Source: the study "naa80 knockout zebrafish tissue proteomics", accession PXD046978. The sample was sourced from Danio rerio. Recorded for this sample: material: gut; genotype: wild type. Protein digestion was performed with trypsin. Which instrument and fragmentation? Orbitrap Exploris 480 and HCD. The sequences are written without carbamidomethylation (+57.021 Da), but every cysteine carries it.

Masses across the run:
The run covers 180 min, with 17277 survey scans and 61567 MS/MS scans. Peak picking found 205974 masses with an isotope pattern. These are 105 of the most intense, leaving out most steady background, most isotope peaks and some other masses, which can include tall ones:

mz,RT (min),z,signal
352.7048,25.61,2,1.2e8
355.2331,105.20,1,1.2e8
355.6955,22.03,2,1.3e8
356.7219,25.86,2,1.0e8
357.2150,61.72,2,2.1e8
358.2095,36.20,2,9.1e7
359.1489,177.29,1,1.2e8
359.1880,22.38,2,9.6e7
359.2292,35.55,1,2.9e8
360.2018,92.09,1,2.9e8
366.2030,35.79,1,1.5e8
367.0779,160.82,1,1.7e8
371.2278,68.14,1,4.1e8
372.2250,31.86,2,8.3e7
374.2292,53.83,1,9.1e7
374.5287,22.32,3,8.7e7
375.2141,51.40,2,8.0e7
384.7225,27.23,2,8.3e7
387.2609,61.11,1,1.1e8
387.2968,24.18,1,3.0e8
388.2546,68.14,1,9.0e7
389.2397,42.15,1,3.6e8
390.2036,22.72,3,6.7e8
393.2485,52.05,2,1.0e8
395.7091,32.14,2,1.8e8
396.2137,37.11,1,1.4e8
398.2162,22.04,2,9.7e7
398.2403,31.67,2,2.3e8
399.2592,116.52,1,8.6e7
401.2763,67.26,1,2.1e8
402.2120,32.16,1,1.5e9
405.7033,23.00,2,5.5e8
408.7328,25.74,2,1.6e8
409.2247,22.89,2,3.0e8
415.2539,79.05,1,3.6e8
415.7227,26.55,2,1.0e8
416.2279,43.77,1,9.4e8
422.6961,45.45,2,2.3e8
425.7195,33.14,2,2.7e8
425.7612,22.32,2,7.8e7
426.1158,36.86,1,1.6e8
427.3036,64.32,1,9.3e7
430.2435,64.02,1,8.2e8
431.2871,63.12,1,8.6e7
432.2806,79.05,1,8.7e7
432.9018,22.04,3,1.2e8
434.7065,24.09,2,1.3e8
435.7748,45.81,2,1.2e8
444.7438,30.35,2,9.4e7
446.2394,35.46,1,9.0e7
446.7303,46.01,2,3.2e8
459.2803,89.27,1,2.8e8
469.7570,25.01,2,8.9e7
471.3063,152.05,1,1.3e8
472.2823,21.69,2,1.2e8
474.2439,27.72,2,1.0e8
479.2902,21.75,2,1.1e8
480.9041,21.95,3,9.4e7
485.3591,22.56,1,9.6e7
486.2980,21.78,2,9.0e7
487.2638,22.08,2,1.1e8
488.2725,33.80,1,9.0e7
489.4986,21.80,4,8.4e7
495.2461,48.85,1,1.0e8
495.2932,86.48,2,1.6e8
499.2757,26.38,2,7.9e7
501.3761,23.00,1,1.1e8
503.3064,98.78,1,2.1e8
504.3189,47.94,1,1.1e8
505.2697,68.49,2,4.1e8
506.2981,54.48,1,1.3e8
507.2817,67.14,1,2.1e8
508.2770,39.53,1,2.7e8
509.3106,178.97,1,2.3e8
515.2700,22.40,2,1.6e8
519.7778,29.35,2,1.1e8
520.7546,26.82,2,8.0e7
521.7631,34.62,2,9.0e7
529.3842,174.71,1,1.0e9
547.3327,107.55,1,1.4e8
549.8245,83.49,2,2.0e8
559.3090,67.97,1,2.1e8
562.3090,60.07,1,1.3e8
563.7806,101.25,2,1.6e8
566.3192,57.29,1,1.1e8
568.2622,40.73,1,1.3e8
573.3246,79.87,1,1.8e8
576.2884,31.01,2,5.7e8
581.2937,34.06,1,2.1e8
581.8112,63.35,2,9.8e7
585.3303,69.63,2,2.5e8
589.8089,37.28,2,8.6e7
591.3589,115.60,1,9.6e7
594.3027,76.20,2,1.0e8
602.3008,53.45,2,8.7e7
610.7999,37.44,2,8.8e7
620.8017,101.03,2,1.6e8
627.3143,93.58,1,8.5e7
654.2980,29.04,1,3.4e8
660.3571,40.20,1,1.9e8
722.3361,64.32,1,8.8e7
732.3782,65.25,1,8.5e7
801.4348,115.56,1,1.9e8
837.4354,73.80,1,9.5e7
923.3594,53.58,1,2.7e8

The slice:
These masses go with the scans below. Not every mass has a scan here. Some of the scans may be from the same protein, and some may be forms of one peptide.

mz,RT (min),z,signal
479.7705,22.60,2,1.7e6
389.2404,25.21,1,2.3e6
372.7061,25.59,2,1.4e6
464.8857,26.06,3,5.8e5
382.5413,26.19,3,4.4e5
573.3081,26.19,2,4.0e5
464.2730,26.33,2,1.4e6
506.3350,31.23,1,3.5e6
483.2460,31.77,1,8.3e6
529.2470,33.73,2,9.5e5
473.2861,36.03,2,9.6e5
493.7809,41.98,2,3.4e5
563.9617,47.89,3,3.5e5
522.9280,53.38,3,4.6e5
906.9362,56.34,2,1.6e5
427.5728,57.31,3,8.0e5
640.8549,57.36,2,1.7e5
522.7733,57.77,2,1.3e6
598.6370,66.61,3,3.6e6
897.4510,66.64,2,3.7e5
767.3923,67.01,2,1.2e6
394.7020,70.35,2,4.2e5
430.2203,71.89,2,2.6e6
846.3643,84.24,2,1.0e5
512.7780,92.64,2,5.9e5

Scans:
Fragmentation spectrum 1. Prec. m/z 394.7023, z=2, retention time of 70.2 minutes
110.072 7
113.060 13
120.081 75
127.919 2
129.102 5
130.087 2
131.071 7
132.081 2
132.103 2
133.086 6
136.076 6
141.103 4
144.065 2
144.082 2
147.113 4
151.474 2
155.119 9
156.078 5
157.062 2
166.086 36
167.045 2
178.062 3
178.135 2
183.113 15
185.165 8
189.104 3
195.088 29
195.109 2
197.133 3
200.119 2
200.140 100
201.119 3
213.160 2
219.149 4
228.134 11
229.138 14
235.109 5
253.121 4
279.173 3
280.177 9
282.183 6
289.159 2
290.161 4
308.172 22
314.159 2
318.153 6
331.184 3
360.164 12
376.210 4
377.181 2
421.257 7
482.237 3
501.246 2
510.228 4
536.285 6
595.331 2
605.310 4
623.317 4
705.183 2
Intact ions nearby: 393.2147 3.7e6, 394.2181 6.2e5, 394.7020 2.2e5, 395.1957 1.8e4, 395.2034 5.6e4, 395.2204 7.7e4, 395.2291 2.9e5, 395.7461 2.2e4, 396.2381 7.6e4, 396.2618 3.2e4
Potential peptides:
  GHLLDSF 0.98
From: Xaa-Pro aminopeptidase 1 (xpnpep1, A0A286Y8E9)
Annotation: 110.072: imm H; 120.081: imm F; 166.086: y_1; 195.088: b_2; 235.109: y_2-H2O; 253.121: y_2; 280.177: a_3; 290.161: b_3-H2O; 308.172: b_3; 421.257: b_4; 536.285: b_5; 605.310: b_6-H2O; 623.317: b_6

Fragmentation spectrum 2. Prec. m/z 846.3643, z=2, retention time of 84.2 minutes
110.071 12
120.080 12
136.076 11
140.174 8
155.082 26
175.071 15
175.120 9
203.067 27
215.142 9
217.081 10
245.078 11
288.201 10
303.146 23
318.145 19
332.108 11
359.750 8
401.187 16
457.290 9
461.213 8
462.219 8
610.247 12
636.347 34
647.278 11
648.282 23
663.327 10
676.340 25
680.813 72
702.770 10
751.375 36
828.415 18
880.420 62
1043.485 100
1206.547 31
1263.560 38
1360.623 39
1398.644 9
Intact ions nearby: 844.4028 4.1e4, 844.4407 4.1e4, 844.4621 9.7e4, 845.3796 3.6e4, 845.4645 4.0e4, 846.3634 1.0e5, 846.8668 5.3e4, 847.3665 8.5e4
Potential peptides:
  SDEPGYYEDGSFGIR 0.99
From: Xaa-Pro aminopeptidase 1 (xpnpep1, A0A286Y8E9)
Annotation: 120.080: imm F; 136.076: imm Y; 155.082: int PG; 175.071: a_2; 175.120: y_1; 203.067: b_2; 217.081: int DE-CO; 245.078: int DE; 288.201: y_2; 318.145: int PGY; 332.108: b_3; 636.347: y_6; 680.813: y_12^2+; 751.375: y_7; 880.420: y_8; 1043.485: y_9; 1206.547: y_10; 1263.560: y_11; 1360.623: y_12

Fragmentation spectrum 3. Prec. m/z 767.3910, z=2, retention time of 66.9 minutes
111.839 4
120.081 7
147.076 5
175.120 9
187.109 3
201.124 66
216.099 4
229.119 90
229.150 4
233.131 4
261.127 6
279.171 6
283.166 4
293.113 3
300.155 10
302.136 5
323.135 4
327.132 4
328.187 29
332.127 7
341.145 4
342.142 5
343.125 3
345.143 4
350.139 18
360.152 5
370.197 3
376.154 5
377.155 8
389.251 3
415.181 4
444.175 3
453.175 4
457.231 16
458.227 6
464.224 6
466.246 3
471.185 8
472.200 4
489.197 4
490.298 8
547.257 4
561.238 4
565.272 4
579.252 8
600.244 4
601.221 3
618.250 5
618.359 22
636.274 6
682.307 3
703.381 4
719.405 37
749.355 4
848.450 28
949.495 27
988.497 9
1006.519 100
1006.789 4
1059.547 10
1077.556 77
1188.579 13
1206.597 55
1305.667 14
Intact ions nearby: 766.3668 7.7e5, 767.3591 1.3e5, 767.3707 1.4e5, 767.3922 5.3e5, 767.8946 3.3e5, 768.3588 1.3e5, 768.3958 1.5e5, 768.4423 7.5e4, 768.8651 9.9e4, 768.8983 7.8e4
Potential peptides:
  DIVEAGTETGATTLR 0.99
From: Cytochrome P450 (cyp2ad2, Q98T96)
Annotation: 175.120: y_1; 201.124: a_2; 229.119: b_2; 300.155: int VEA; 328.187: b_3; 389.251: y_3; 457.231: b_4; 466.246: y_9-H2O^2+; 490.298: y_4; 618.359: y_6; 719.405: y_7; 848.450: y_8; 949.495: y_9; 1006.519: y_10; 1059.547: y_11-H2O; 1077.556: y_11; 1188.579: y_12-H2O; 1206.597: y_12; 1305.667: y_13

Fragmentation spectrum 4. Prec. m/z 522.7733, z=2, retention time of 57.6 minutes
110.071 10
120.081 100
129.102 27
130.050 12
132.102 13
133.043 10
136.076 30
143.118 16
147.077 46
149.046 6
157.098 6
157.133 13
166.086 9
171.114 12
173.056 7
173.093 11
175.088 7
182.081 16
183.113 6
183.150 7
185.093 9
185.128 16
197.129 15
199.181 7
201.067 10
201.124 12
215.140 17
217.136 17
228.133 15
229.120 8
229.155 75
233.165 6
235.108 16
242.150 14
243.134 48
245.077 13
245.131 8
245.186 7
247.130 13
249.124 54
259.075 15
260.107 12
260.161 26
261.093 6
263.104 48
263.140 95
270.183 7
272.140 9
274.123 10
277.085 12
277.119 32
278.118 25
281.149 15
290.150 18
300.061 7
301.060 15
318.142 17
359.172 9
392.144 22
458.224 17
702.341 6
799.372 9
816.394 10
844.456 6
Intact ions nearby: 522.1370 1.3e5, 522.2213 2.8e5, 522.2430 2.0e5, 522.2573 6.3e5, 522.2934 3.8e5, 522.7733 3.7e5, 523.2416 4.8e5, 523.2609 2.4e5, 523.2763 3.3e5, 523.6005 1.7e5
Potential peptides:
  AEKEPFNPI 0.75
From: Cytochrome P450 (cyp2ad2, Q98T96), if the peptide is right
Annotation: 120.081: imm F; 132.102: y_1; 173.093: a_2; 229.155: y_2; 359.172: int PFN; 458.224: b_4; 702.341: b_6; 799.372: b_7-NH3; 816.394: b_7; 844.456: y_7

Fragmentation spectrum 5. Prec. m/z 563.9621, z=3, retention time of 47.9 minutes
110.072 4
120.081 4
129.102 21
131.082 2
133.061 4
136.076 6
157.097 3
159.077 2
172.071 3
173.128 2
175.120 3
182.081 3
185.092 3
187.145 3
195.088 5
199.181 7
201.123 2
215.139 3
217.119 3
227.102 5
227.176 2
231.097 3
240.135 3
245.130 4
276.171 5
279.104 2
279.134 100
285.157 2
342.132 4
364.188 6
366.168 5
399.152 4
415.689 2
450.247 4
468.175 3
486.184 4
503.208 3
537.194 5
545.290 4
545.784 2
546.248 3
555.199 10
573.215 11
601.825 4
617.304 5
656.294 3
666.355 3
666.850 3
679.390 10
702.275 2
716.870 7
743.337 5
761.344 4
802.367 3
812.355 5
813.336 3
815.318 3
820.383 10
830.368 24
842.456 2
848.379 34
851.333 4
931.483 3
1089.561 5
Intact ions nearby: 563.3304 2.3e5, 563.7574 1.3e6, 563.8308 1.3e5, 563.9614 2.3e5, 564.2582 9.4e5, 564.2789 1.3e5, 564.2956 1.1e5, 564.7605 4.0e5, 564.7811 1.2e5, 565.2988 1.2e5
Potential peptides:
  GTVTEISAADKAEELR 0.90
From: Xaa-Pro aminopeptidase 1 (xpnpep1, A0A286Y8E9)
Annotation: 131.082: a_2; 159.077: b_2; 175.120: y_1; 240.135: b_3-H2O; 545.290: y_10^2+; 601.825: y_11^2+; 666.355: y_12^2+; 716.870: y_13^2+; 931.483: y_8; 1089.561: y_10

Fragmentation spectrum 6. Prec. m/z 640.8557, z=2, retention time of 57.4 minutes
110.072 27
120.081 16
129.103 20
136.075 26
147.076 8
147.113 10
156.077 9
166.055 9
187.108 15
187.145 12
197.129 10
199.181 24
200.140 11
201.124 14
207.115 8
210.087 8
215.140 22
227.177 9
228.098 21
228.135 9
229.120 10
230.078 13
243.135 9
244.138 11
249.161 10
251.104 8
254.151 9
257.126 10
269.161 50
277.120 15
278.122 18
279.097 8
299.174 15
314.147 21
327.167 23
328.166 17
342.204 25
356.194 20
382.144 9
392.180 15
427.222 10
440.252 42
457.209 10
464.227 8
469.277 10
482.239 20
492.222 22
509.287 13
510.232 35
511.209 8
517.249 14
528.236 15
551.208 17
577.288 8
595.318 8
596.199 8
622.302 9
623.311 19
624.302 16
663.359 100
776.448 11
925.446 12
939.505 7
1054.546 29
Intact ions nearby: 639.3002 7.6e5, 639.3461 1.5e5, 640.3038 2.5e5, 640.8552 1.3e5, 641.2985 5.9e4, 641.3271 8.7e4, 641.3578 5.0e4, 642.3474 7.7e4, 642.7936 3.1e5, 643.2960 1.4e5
Potential peptides:
  LLDYLPGPHQK 0.99
From: Cytochrome P450 (cyp2ad2, Q98T96)
Annotation: 110.072: imm H; 129.103: y_1-H2O; 136.075: imm Y; 147.113: y_1; 199.181: a_2; 227.177: b_2; 342.204: b_3; 392.180: int LDY; 509.287: y_4; 663.359: y_6; 776.448: y_7; 939.505: y_8; 1054.546: y_9

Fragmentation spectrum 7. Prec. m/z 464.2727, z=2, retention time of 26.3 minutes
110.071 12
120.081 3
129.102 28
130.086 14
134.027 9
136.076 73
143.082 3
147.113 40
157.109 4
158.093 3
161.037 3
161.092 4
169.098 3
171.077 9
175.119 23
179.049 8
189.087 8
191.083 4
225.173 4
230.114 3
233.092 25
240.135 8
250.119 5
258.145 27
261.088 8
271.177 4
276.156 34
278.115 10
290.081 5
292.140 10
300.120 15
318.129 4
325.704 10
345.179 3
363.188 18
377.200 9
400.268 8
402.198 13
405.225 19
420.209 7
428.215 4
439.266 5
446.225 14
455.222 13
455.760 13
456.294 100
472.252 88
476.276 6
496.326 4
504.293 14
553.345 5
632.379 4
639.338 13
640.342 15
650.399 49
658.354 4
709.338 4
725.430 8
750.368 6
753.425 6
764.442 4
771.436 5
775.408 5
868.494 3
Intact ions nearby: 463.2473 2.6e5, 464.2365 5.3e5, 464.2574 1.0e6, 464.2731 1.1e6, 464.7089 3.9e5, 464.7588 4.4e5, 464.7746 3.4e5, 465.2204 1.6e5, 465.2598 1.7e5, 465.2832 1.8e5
Potential peptides:
  RLSDPAIR 0.99
From: Xaa-Pro aminopeptidase 1 (xpnpep1, A0A286Y8E9)
Annotation: 157.109: y_1-H2O; 158.093: y_1-NH3; 175.119: y_1; 271.177: y_2-NH3; 300.120: int SDP; 439.266: y_4-NH3; 455.222: b_4-NH3; 455.760: parent-NH3^2+; 456.294: y_4; 472.252: b_4; 640.342: b_6; 658.354: y_6; 725.430: a_7; 753.425: b_7; 771.436: y_7

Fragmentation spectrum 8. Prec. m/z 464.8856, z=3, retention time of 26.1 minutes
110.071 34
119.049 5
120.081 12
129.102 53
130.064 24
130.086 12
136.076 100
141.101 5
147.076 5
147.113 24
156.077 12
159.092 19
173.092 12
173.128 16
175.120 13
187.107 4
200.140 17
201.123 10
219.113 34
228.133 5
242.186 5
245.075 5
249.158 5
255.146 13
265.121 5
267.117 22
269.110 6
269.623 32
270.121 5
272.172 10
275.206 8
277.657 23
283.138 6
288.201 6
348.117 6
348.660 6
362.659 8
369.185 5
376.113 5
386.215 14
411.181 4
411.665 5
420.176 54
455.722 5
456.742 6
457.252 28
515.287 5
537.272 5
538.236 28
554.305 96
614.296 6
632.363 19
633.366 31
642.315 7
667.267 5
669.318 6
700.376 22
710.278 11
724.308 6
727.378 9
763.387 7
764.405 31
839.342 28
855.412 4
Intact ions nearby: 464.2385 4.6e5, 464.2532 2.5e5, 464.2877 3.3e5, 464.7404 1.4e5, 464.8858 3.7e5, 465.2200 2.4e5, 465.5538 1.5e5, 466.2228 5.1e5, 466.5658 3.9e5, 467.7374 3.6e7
Potential peptides:
  HREDWDPANPR 0.99
From: Cytochrome P450 (cyp2ad2, Q98T96)
Annotation: 110.071: imm H; 159.092: imm W; 175.120: y_1; 245.075: int ED; 255.146: y_2-NH3; 269.623: b_4^2+; 272.172: y_2; 277.657: y_5^2+; 283.138: int PAN; 362.659: b_5^2+; 369.185: y_3-NH3; 386.215: y_3; 411.665: b_6-NH3^2+; 420.176: b_6^2+; 457.252: y_4; 537.272: y_5-NH3; 538.236: b_4; 554.305: y_5; 839.342: b_6; 855.412: y_7

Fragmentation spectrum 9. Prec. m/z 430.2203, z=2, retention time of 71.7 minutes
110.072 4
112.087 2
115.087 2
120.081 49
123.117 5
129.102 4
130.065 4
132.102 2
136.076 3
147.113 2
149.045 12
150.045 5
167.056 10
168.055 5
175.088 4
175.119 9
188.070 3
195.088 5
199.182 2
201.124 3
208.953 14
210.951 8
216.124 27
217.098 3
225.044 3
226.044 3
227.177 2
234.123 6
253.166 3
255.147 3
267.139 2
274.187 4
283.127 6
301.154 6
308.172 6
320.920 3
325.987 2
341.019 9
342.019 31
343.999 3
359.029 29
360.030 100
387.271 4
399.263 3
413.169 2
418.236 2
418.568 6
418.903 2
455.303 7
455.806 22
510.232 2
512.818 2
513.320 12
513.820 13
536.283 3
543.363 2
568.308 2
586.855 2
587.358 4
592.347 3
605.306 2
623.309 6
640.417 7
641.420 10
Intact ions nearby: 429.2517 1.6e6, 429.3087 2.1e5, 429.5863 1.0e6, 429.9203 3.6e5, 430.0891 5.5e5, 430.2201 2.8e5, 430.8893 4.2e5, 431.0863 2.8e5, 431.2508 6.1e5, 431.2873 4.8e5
Potential peptides:
  GHLLDSFA 0.30
From: Xaa-Pro aminopeptidase 1 (xpnpep1, A0A286Y8E9), if the peptide is right
Annotation: 110.072: imm H; 120.081: imm F; 195.088: b_2; 308.172: b_3; 536.283: b_5; 605.306: b_6-H2O; 623.309: b_6

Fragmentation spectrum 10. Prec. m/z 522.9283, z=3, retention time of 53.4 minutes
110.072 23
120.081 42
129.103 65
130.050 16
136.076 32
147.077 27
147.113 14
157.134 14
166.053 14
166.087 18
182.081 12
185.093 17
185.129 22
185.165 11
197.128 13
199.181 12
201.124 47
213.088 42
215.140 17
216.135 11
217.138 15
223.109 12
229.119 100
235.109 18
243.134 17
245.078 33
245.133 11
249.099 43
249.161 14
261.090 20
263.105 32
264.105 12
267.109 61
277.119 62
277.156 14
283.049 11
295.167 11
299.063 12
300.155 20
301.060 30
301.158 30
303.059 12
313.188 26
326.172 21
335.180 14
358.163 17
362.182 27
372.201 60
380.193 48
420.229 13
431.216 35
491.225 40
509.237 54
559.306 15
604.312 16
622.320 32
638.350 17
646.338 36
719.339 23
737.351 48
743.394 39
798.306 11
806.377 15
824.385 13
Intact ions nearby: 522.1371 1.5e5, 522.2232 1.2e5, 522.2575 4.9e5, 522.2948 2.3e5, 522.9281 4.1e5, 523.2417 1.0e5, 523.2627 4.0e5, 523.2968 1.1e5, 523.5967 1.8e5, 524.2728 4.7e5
Potential peptides:
  EHLELDSPSKPDLS 0.99
From: Xaa-Pro aminopeptidase 1 (xpnpep1, A0A286Y8E9)
Annotation: 110.072: imm H; 185.093: int SP; 201.124: y_2-H2O; 213.088: int PD; 215.140: int LE-CO; 216.135: int SK; 229.119: int LD; 243.134: int LE; 249.099: b_2-H2O; 267.109: b_2; 313.188: int PSK; 326.172: int PDL; 358.163: int ELD; 362.182: b_3-H2O; 372.201: y_7^2+; 380.193: b_3; 431.216: y_4; 491.225: b_4-H2O; 509.237: b_4; 559.306: y_5; 604.312: b_5-H2O; 622.320: b_5; 638.350: int PSKPDL; 646.338: y_6; 719.339: b_6-H2O; 737.351: b_6; 743.394: y_7; 806.377: b_7-H2O; 824.385: b_7

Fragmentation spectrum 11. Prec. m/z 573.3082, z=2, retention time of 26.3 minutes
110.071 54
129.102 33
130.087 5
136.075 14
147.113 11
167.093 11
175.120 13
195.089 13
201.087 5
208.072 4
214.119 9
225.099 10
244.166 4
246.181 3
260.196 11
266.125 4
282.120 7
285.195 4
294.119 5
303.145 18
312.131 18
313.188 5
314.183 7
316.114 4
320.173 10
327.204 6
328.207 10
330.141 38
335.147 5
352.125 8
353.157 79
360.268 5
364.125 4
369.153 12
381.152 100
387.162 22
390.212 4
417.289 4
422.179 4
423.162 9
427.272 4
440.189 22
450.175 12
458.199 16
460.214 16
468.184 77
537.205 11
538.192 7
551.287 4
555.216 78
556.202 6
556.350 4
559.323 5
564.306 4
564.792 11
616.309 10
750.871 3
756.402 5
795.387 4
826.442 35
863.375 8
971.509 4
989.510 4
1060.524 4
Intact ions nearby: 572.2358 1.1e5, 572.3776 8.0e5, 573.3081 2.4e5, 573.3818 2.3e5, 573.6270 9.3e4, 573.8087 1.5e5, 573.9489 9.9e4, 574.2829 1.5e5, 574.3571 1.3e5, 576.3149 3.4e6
Potential peptides:
  YRPLPETNR 0.45
From: Xaa-Pro aminopeptidase 1 (xpnpep1, A0A286Y8E9), if the peptide is right
Annotation: 136.075: imm Y; 175.120: y_1; 303.145: b_2-NH3; 314.183: b_5^2+; 320.173: b_2; 390.212: y_3; 564.306: parent-H2O^2+; 564.792: parent-NH3^2+; 616.309: y_5; 756.402: b_6; 826.442: y_7; 971.509: b_8

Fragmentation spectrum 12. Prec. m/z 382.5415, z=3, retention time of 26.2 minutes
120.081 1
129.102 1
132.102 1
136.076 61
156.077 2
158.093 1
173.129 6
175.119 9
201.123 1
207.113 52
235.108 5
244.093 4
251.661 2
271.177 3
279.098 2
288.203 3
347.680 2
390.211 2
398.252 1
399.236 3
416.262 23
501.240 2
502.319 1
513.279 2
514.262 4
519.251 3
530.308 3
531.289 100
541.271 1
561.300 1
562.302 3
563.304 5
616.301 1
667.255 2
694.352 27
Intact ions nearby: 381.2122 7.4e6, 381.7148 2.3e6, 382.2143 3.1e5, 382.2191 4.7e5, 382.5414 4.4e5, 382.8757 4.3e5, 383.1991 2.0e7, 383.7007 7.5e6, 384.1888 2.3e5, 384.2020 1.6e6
Potential peptides:
  YRPLPETNR 0.80
From: Xaa-Pro aminopeptidase 1 (xpnpep1, A0A286Y8E9), if the peptide is right
Annotation: 136.076: imm Y; 158.093: y_1-NH3; 175.119: y_1; 390.211: y_3; 501.240: y_4-H2O; 513.279: b_4-NH3; 519.251: y_4; 530.308: b_4; 616.301: y_5

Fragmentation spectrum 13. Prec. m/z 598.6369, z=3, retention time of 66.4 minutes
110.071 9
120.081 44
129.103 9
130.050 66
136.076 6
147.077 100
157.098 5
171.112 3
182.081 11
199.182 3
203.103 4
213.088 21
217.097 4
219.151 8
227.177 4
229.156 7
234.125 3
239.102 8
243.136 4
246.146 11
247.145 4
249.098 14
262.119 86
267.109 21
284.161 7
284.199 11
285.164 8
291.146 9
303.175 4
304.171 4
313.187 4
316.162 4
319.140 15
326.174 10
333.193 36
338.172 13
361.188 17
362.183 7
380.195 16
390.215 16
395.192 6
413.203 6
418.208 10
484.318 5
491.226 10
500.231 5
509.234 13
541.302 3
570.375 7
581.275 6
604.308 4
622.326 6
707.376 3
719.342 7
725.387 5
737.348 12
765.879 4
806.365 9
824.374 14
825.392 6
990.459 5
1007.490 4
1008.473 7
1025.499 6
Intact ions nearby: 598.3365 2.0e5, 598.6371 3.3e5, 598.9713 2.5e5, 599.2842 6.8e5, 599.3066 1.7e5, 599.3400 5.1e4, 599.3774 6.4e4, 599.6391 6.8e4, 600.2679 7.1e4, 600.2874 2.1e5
Against scan 10, the neutral mass is about 227.13 Da heavier. The peaks in common include scan 10's b_2, b_3, b_4, b_5, b_6 and b_7.
Potential peptides:
  EHLELDSPSKPDLSVQ 0.99
From: Xaa-Pro aminopeptidase 1 (xpnpep1, A0A286Y8E9)
Annotation: 110.071: imm H; 130.050: y_1-NH3; 147.077: y_1; 213.088: int PD; 243.136: int LE; 246.146: y_2; 249.098: b_2-H2O; 267.109: b_2; 313.187: int PSK; 326.174: int PDL; 362.183: b_3-H2O; 380.195: b_3; 413.203: int LDSP; 491.226: b_4-H2O; 509.234: b_4; 604.308: b_5-H2O; 622.326: b_5; 719.342: b_6-H2O; 737.348: b_6; 765.879: b_14-H2O^2+; 806.365: b_7-H2O; 824.374: b_7; 990.459: b_9-H2O; 1008.473: b_9

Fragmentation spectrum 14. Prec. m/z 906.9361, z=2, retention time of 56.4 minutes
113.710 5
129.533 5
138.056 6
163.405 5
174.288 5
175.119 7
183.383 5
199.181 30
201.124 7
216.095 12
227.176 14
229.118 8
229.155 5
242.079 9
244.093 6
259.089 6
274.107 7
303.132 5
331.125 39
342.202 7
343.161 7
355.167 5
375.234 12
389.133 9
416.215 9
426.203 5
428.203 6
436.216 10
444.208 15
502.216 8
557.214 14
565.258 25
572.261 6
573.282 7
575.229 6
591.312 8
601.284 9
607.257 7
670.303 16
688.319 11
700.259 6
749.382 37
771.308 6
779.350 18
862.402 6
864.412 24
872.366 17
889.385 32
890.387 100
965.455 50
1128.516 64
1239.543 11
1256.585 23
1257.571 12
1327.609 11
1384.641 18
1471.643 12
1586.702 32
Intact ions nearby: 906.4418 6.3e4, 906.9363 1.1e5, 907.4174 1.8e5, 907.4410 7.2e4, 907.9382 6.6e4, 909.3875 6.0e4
Potential peptides:
  LIDSGAQYTDGTTDVTR 0.99
From: Xaa-Pro aminopeptidase 1 (xpnpep1, A0A286Y8E9)
Annotation: 175.119: y_1; 199.181: a_2; 201.124: int VT; 227.176: b_2; 229.118: int ID; 331.125: int DSGA; 342.202: b_3; 375.234: y_3; 591.312: y_5; 749.382: y_7; 864.412: y_8; 965.455: y_9; 1128.516: y_10; 1239.543: y_11-NH3; 1256.585: y_11; 1327.609: y_12; 1384.641: y_13; 1471.643: y_14; 1586.702: y_15

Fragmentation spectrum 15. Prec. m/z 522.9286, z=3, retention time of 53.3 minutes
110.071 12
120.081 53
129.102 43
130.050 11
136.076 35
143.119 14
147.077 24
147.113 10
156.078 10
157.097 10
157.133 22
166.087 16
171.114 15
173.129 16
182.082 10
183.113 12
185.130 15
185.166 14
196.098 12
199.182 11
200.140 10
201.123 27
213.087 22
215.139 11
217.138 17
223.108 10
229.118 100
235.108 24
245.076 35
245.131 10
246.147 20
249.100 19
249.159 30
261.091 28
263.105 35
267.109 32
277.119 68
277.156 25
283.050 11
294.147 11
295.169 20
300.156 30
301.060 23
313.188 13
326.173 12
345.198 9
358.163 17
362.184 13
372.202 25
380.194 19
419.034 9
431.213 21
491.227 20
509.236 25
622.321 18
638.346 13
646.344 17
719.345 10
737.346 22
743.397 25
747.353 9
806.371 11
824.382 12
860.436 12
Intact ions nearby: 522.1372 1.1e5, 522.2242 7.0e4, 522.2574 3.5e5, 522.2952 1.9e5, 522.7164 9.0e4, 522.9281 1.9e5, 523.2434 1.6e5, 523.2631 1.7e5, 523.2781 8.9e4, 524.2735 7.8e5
Same precursor as scan 10 and at about the same time. Recurring here: that scan's b_4, b_5, b_6, b_7, y_4, y_6, y_7 and y_7^2+.
Potential peptides:
  EHLELDSPSKPDLS 0.99
From: Xaa-Pro aminopeptidase 1 (xpnpep1, A0A286Y8E9)
Annotation: 110.071: imm H; 201.123: y_2-H2O; 249.100: b_2-H2O; 267.109: b_2; 313.188: int PSK; 326.173: int PDL; 358.163: int ELD; 362.184: b_3-H2O; 372.202: y_7^2+; 380.194: b_3; 431.213: y_4; 491.227: b_4-H2O; 509.236: b_4; 622.321: b_5; 646.344: y_6; 719.345: b_6-H2O; 737.346: b_6; 743.397: y_7; 806.371: b_7-H2O; 824.382: b_7

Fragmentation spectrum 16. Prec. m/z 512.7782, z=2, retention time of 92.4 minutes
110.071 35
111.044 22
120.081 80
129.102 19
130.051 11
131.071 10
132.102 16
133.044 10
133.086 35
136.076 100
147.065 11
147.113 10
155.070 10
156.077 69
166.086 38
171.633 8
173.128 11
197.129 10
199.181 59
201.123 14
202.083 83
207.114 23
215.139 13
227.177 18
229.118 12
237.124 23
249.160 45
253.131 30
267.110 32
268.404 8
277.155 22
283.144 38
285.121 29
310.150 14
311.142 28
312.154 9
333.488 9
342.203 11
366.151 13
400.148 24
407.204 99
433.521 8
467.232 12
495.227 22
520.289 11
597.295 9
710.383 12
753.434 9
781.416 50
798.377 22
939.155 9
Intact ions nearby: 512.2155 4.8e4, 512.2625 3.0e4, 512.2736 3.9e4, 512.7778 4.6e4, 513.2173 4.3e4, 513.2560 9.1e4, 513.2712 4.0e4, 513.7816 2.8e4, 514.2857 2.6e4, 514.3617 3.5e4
Against scan 6, this peptide measures about 256.15 Da lighter. Recurring here: scan 6's b_2 and b_3. Shifted by that mass: that scan's y_4 to 253.131 (y_2 here), y_6 to 407.204 (y_4 here), y_7 to 520.289 (y_5 here), y_9 to 798.377 (y_7 here).
Potential peptides:
  LLDYLPGPH 0.99
From: Cytochrome P450 (cyp2ad2, Q98T96)
Annotation: 110.071: imm H; 136.076: imm Y; 156.077: y_1; 199.181: a_2; 227.177: b_2; 253.131: y_2; 310.150: y_3; 342.203: b_3; 407.204: y_4; 520.289: y_5; 798.377: y_7

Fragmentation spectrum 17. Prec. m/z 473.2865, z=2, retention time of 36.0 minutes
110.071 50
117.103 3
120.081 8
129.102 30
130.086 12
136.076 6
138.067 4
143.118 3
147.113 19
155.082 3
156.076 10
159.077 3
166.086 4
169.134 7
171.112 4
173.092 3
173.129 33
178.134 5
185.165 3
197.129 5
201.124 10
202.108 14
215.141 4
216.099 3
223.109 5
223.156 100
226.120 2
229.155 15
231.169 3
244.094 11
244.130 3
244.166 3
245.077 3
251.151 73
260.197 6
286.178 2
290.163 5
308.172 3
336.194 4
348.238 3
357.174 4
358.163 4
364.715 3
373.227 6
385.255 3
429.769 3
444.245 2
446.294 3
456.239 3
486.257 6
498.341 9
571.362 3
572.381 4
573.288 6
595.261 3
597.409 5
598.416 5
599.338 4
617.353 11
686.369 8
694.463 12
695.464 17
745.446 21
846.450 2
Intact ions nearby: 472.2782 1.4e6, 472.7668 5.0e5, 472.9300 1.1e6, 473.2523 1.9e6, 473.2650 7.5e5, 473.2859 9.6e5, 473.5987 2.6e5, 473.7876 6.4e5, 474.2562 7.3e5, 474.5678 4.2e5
Potential peptides:
  SLKDEIIK 0.99
From: Cytochrome P450 (cyp2ad2, Q98T96)
Annotation: 129.102: y_1-H2O; 130.086: y_1-NH3; 147.113: y_1; 173.129: a_2; 201.124: b_2; 260.197: y_2; 358.163: int DEI; 364.715: y_6-NH3^2+; 373.227: y_6^2+; 429.769: y_7^2+; 444.245: b_4; 486.257: int LKDE; 573.288: b_5; 599.338: y_5-H2O; 617.353: y_5; 686.369: b_6; 745.446: y_6

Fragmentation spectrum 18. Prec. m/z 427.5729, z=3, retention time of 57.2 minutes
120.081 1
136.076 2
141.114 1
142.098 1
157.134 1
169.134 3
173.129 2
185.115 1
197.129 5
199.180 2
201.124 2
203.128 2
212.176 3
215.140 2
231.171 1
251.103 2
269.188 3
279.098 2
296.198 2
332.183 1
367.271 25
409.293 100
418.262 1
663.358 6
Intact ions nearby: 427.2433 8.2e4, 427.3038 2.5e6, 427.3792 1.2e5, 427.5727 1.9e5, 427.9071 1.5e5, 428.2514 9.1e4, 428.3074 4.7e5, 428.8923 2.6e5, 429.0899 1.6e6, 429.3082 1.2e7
Potential peptides:
  LLDYLPGPHQK 0.60
From: Cytochrome P450 (cyp2ad2, Q98T96), if the peptide is right
Annotation: 136.076: imm Y; 199.180: a_2; 332.183: y_6^2+; 663.358: y_6

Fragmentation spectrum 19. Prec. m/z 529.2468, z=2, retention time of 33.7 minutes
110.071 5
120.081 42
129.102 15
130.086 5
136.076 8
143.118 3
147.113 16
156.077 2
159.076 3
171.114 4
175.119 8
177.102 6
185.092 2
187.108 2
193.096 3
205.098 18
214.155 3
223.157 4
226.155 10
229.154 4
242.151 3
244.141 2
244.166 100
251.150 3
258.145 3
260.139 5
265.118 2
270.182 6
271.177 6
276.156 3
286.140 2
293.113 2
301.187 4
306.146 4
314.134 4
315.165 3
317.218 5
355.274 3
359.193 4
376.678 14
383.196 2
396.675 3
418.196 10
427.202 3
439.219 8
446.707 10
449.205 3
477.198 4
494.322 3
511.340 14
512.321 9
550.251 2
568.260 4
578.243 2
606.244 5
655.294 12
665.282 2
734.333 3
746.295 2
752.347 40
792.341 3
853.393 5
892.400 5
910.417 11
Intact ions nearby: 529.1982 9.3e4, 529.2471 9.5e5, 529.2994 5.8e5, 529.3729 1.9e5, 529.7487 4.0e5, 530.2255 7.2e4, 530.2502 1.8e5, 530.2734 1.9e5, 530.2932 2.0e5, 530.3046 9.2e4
Potential peptides:
  FGTPSEYEK 0.99
From: Xaa-Pro aminopeptidase 1 (xpnpep1, A0A286Y8E9)
Annotation: 120.081: imm F; 129.102: y_1-H2O; 130.086: y_1-NH3; 136.076: imm Y; 147.113: y_1; 159.076: int GT; 177.102: a_2; 185.092: int PS; 205.098: b_2; 258.145: y_2-H2O; 265.118: int EY-CO; 276.156: y_2; 286.140: int TPS; 293.113: int EY; 306.146: b_3; 314.134: int PSE; 376.678: y_6^2+; 418.196: y_7-H2O^2+; 427.202: y_7^2+; 439.219: y_3; 446.707: y_8-H2O^2+; 477.198: int PSEY; 550.251: y_4-H2O; 568.260: y_4; 606.244: int PSEYE; 655.294: y_5; 734.333: y_6-H2O; 752.347: y_6; 853.393: y_7; 892.400: y_8-H2O; 910.417: y_8

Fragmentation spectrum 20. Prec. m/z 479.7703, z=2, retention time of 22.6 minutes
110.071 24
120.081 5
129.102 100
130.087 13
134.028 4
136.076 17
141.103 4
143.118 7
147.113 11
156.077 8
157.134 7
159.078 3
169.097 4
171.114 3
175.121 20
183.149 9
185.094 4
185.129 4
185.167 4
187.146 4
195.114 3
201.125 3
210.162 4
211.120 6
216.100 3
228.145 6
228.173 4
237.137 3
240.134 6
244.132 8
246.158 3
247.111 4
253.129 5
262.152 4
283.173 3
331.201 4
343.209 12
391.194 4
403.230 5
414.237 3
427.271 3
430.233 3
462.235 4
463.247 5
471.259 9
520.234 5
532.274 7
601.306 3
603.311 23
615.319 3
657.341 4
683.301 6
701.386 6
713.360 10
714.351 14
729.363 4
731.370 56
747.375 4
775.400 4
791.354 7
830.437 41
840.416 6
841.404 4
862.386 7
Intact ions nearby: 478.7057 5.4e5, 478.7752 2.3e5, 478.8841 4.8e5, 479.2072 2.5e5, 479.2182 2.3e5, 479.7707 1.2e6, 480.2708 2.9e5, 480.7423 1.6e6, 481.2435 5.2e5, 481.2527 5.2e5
Potential peptides:
  KVQAEIDR 0.99
From: Cytochrome P450 (cyp2ad2, Q98T96)
Annotation: 175.121: y_1; 210.162: b_2-H2O; 228.173: b_2; 403.230: y_3; 427.271: b_4; 471.259: parent-NH3^2+; 532.274: y_4; 603.311: y_5; 713.360: y_6-H2O; 714.351: y_6-NH3; 731.370: y_6; 830.437: y_7

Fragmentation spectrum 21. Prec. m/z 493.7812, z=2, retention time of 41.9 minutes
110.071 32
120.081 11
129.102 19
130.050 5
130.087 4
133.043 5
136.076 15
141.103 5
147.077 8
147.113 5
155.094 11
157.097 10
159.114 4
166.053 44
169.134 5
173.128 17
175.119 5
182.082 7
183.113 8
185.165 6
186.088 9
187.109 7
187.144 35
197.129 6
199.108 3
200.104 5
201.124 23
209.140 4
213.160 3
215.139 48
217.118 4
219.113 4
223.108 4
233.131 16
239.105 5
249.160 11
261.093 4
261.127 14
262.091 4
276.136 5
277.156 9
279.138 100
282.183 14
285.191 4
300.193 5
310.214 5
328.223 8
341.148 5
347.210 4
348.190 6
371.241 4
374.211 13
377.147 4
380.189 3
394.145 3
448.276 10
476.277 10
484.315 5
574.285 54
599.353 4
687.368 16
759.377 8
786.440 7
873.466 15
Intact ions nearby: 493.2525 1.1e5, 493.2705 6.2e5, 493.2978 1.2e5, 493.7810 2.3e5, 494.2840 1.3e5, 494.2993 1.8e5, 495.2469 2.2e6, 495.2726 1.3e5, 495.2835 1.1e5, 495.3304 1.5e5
Potential peptides:
  ISVLPENSK 0.99
From: Xaa-Pro aminopeptidase 1 (xpnpep1, A0A286Y8E9)
Annotation: 129.102: y_1-H2O; 130.087: y_1-NH3; 147.113: y_1; 173.128: a_2; 183.113: b_2-H2O; 201.124: b_2; 217.118: y_2-NH3; 282.183: b_3-H2O; 300.193: b_3; 310.214: int VLP; 341.148: int PEN; 348.190: y_3; 574.285: y_5; 687.368: y_6; 786.440: y_7; 873.466: y_8

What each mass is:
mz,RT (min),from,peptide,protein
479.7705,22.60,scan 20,KVQAEIDR,cyp2ad2
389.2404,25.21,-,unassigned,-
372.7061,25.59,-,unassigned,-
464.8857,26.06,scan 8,HREDWDPANPR,cyp2ad2
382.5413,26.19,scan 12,YRPLPETNR (uncertain),"xpnpep1, if the peptide is right"
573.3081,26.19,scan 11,YRPLPETNR (only a guess),"xpnpep1, if the peptide is right"
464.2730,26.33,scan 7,RLSDPAIR,xpnpep1
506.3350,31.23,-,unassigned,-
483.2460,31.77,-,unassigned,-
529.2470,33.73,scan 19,FGTPSEYEK,xpnpep1
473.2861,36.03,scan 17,SLKDEIIK,cyp2ad2
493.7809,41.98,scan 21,ISVLPENSK,xpnpep1
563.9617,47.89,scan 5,GTVTEISAADKAEELR,xpnpep1
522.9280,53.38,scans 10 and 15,EHLELDSPSKPDLS,xpnpep1
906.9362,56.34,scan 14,LIDSGAQYTDGTTDVTR,xpnpep1
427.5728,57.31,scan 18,LLDYLPGPHQK (uncertain),"cyp2ad2, if the peptide is right"
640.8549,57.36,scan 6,LLDYLPGPHQK,cyp2ad2
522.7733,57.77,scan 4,AEKEPFNPI (uncertain),"cyp2ad2, if the peptide is right"
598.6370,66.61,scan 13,EHLELDSPSKPDLSVQ,xpnpep1
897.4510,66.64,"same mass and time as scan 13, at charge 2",EHLELDSPSKPDLSVQ,xpnpep1
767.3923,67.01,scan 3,DIVEAGTETGATTLR,cyp2ad2
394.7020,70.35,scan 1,GHLLDSF,xpnpep1
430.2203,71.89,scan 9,GHLLDSFA (only a guess),"xpnpep1, if the peptide is right"
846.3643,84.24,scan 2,SDEPGYYEDGSFGIR,xpnpep1
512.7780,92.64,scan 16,LLDYLPGPH,cyp2ad2

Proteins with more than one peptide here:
- Scans 1, 2, 5, 7, 10, 13, 14, 15, 19 and 21: 9 peptides of Xaa-Pro aminopeptidase 1 (xpnpep1, A0A286Y8E9). These scans cover residues 113-121, 246-269, 360-375, 418-434, 438-446, 470-476 and 526-540 of its 625 residues. Scans 9, 11 and 12 may belong here too.
- Scans 3, 6, 8, 16, 17 and 20: 6 peptides of Cytochrome P450 (cyp2ad2, Q98T96). These scans cover residues 226-236, 247-265, 297-311 and 326-333 of its 492 residues. Scans 4 and 18 may belong here too.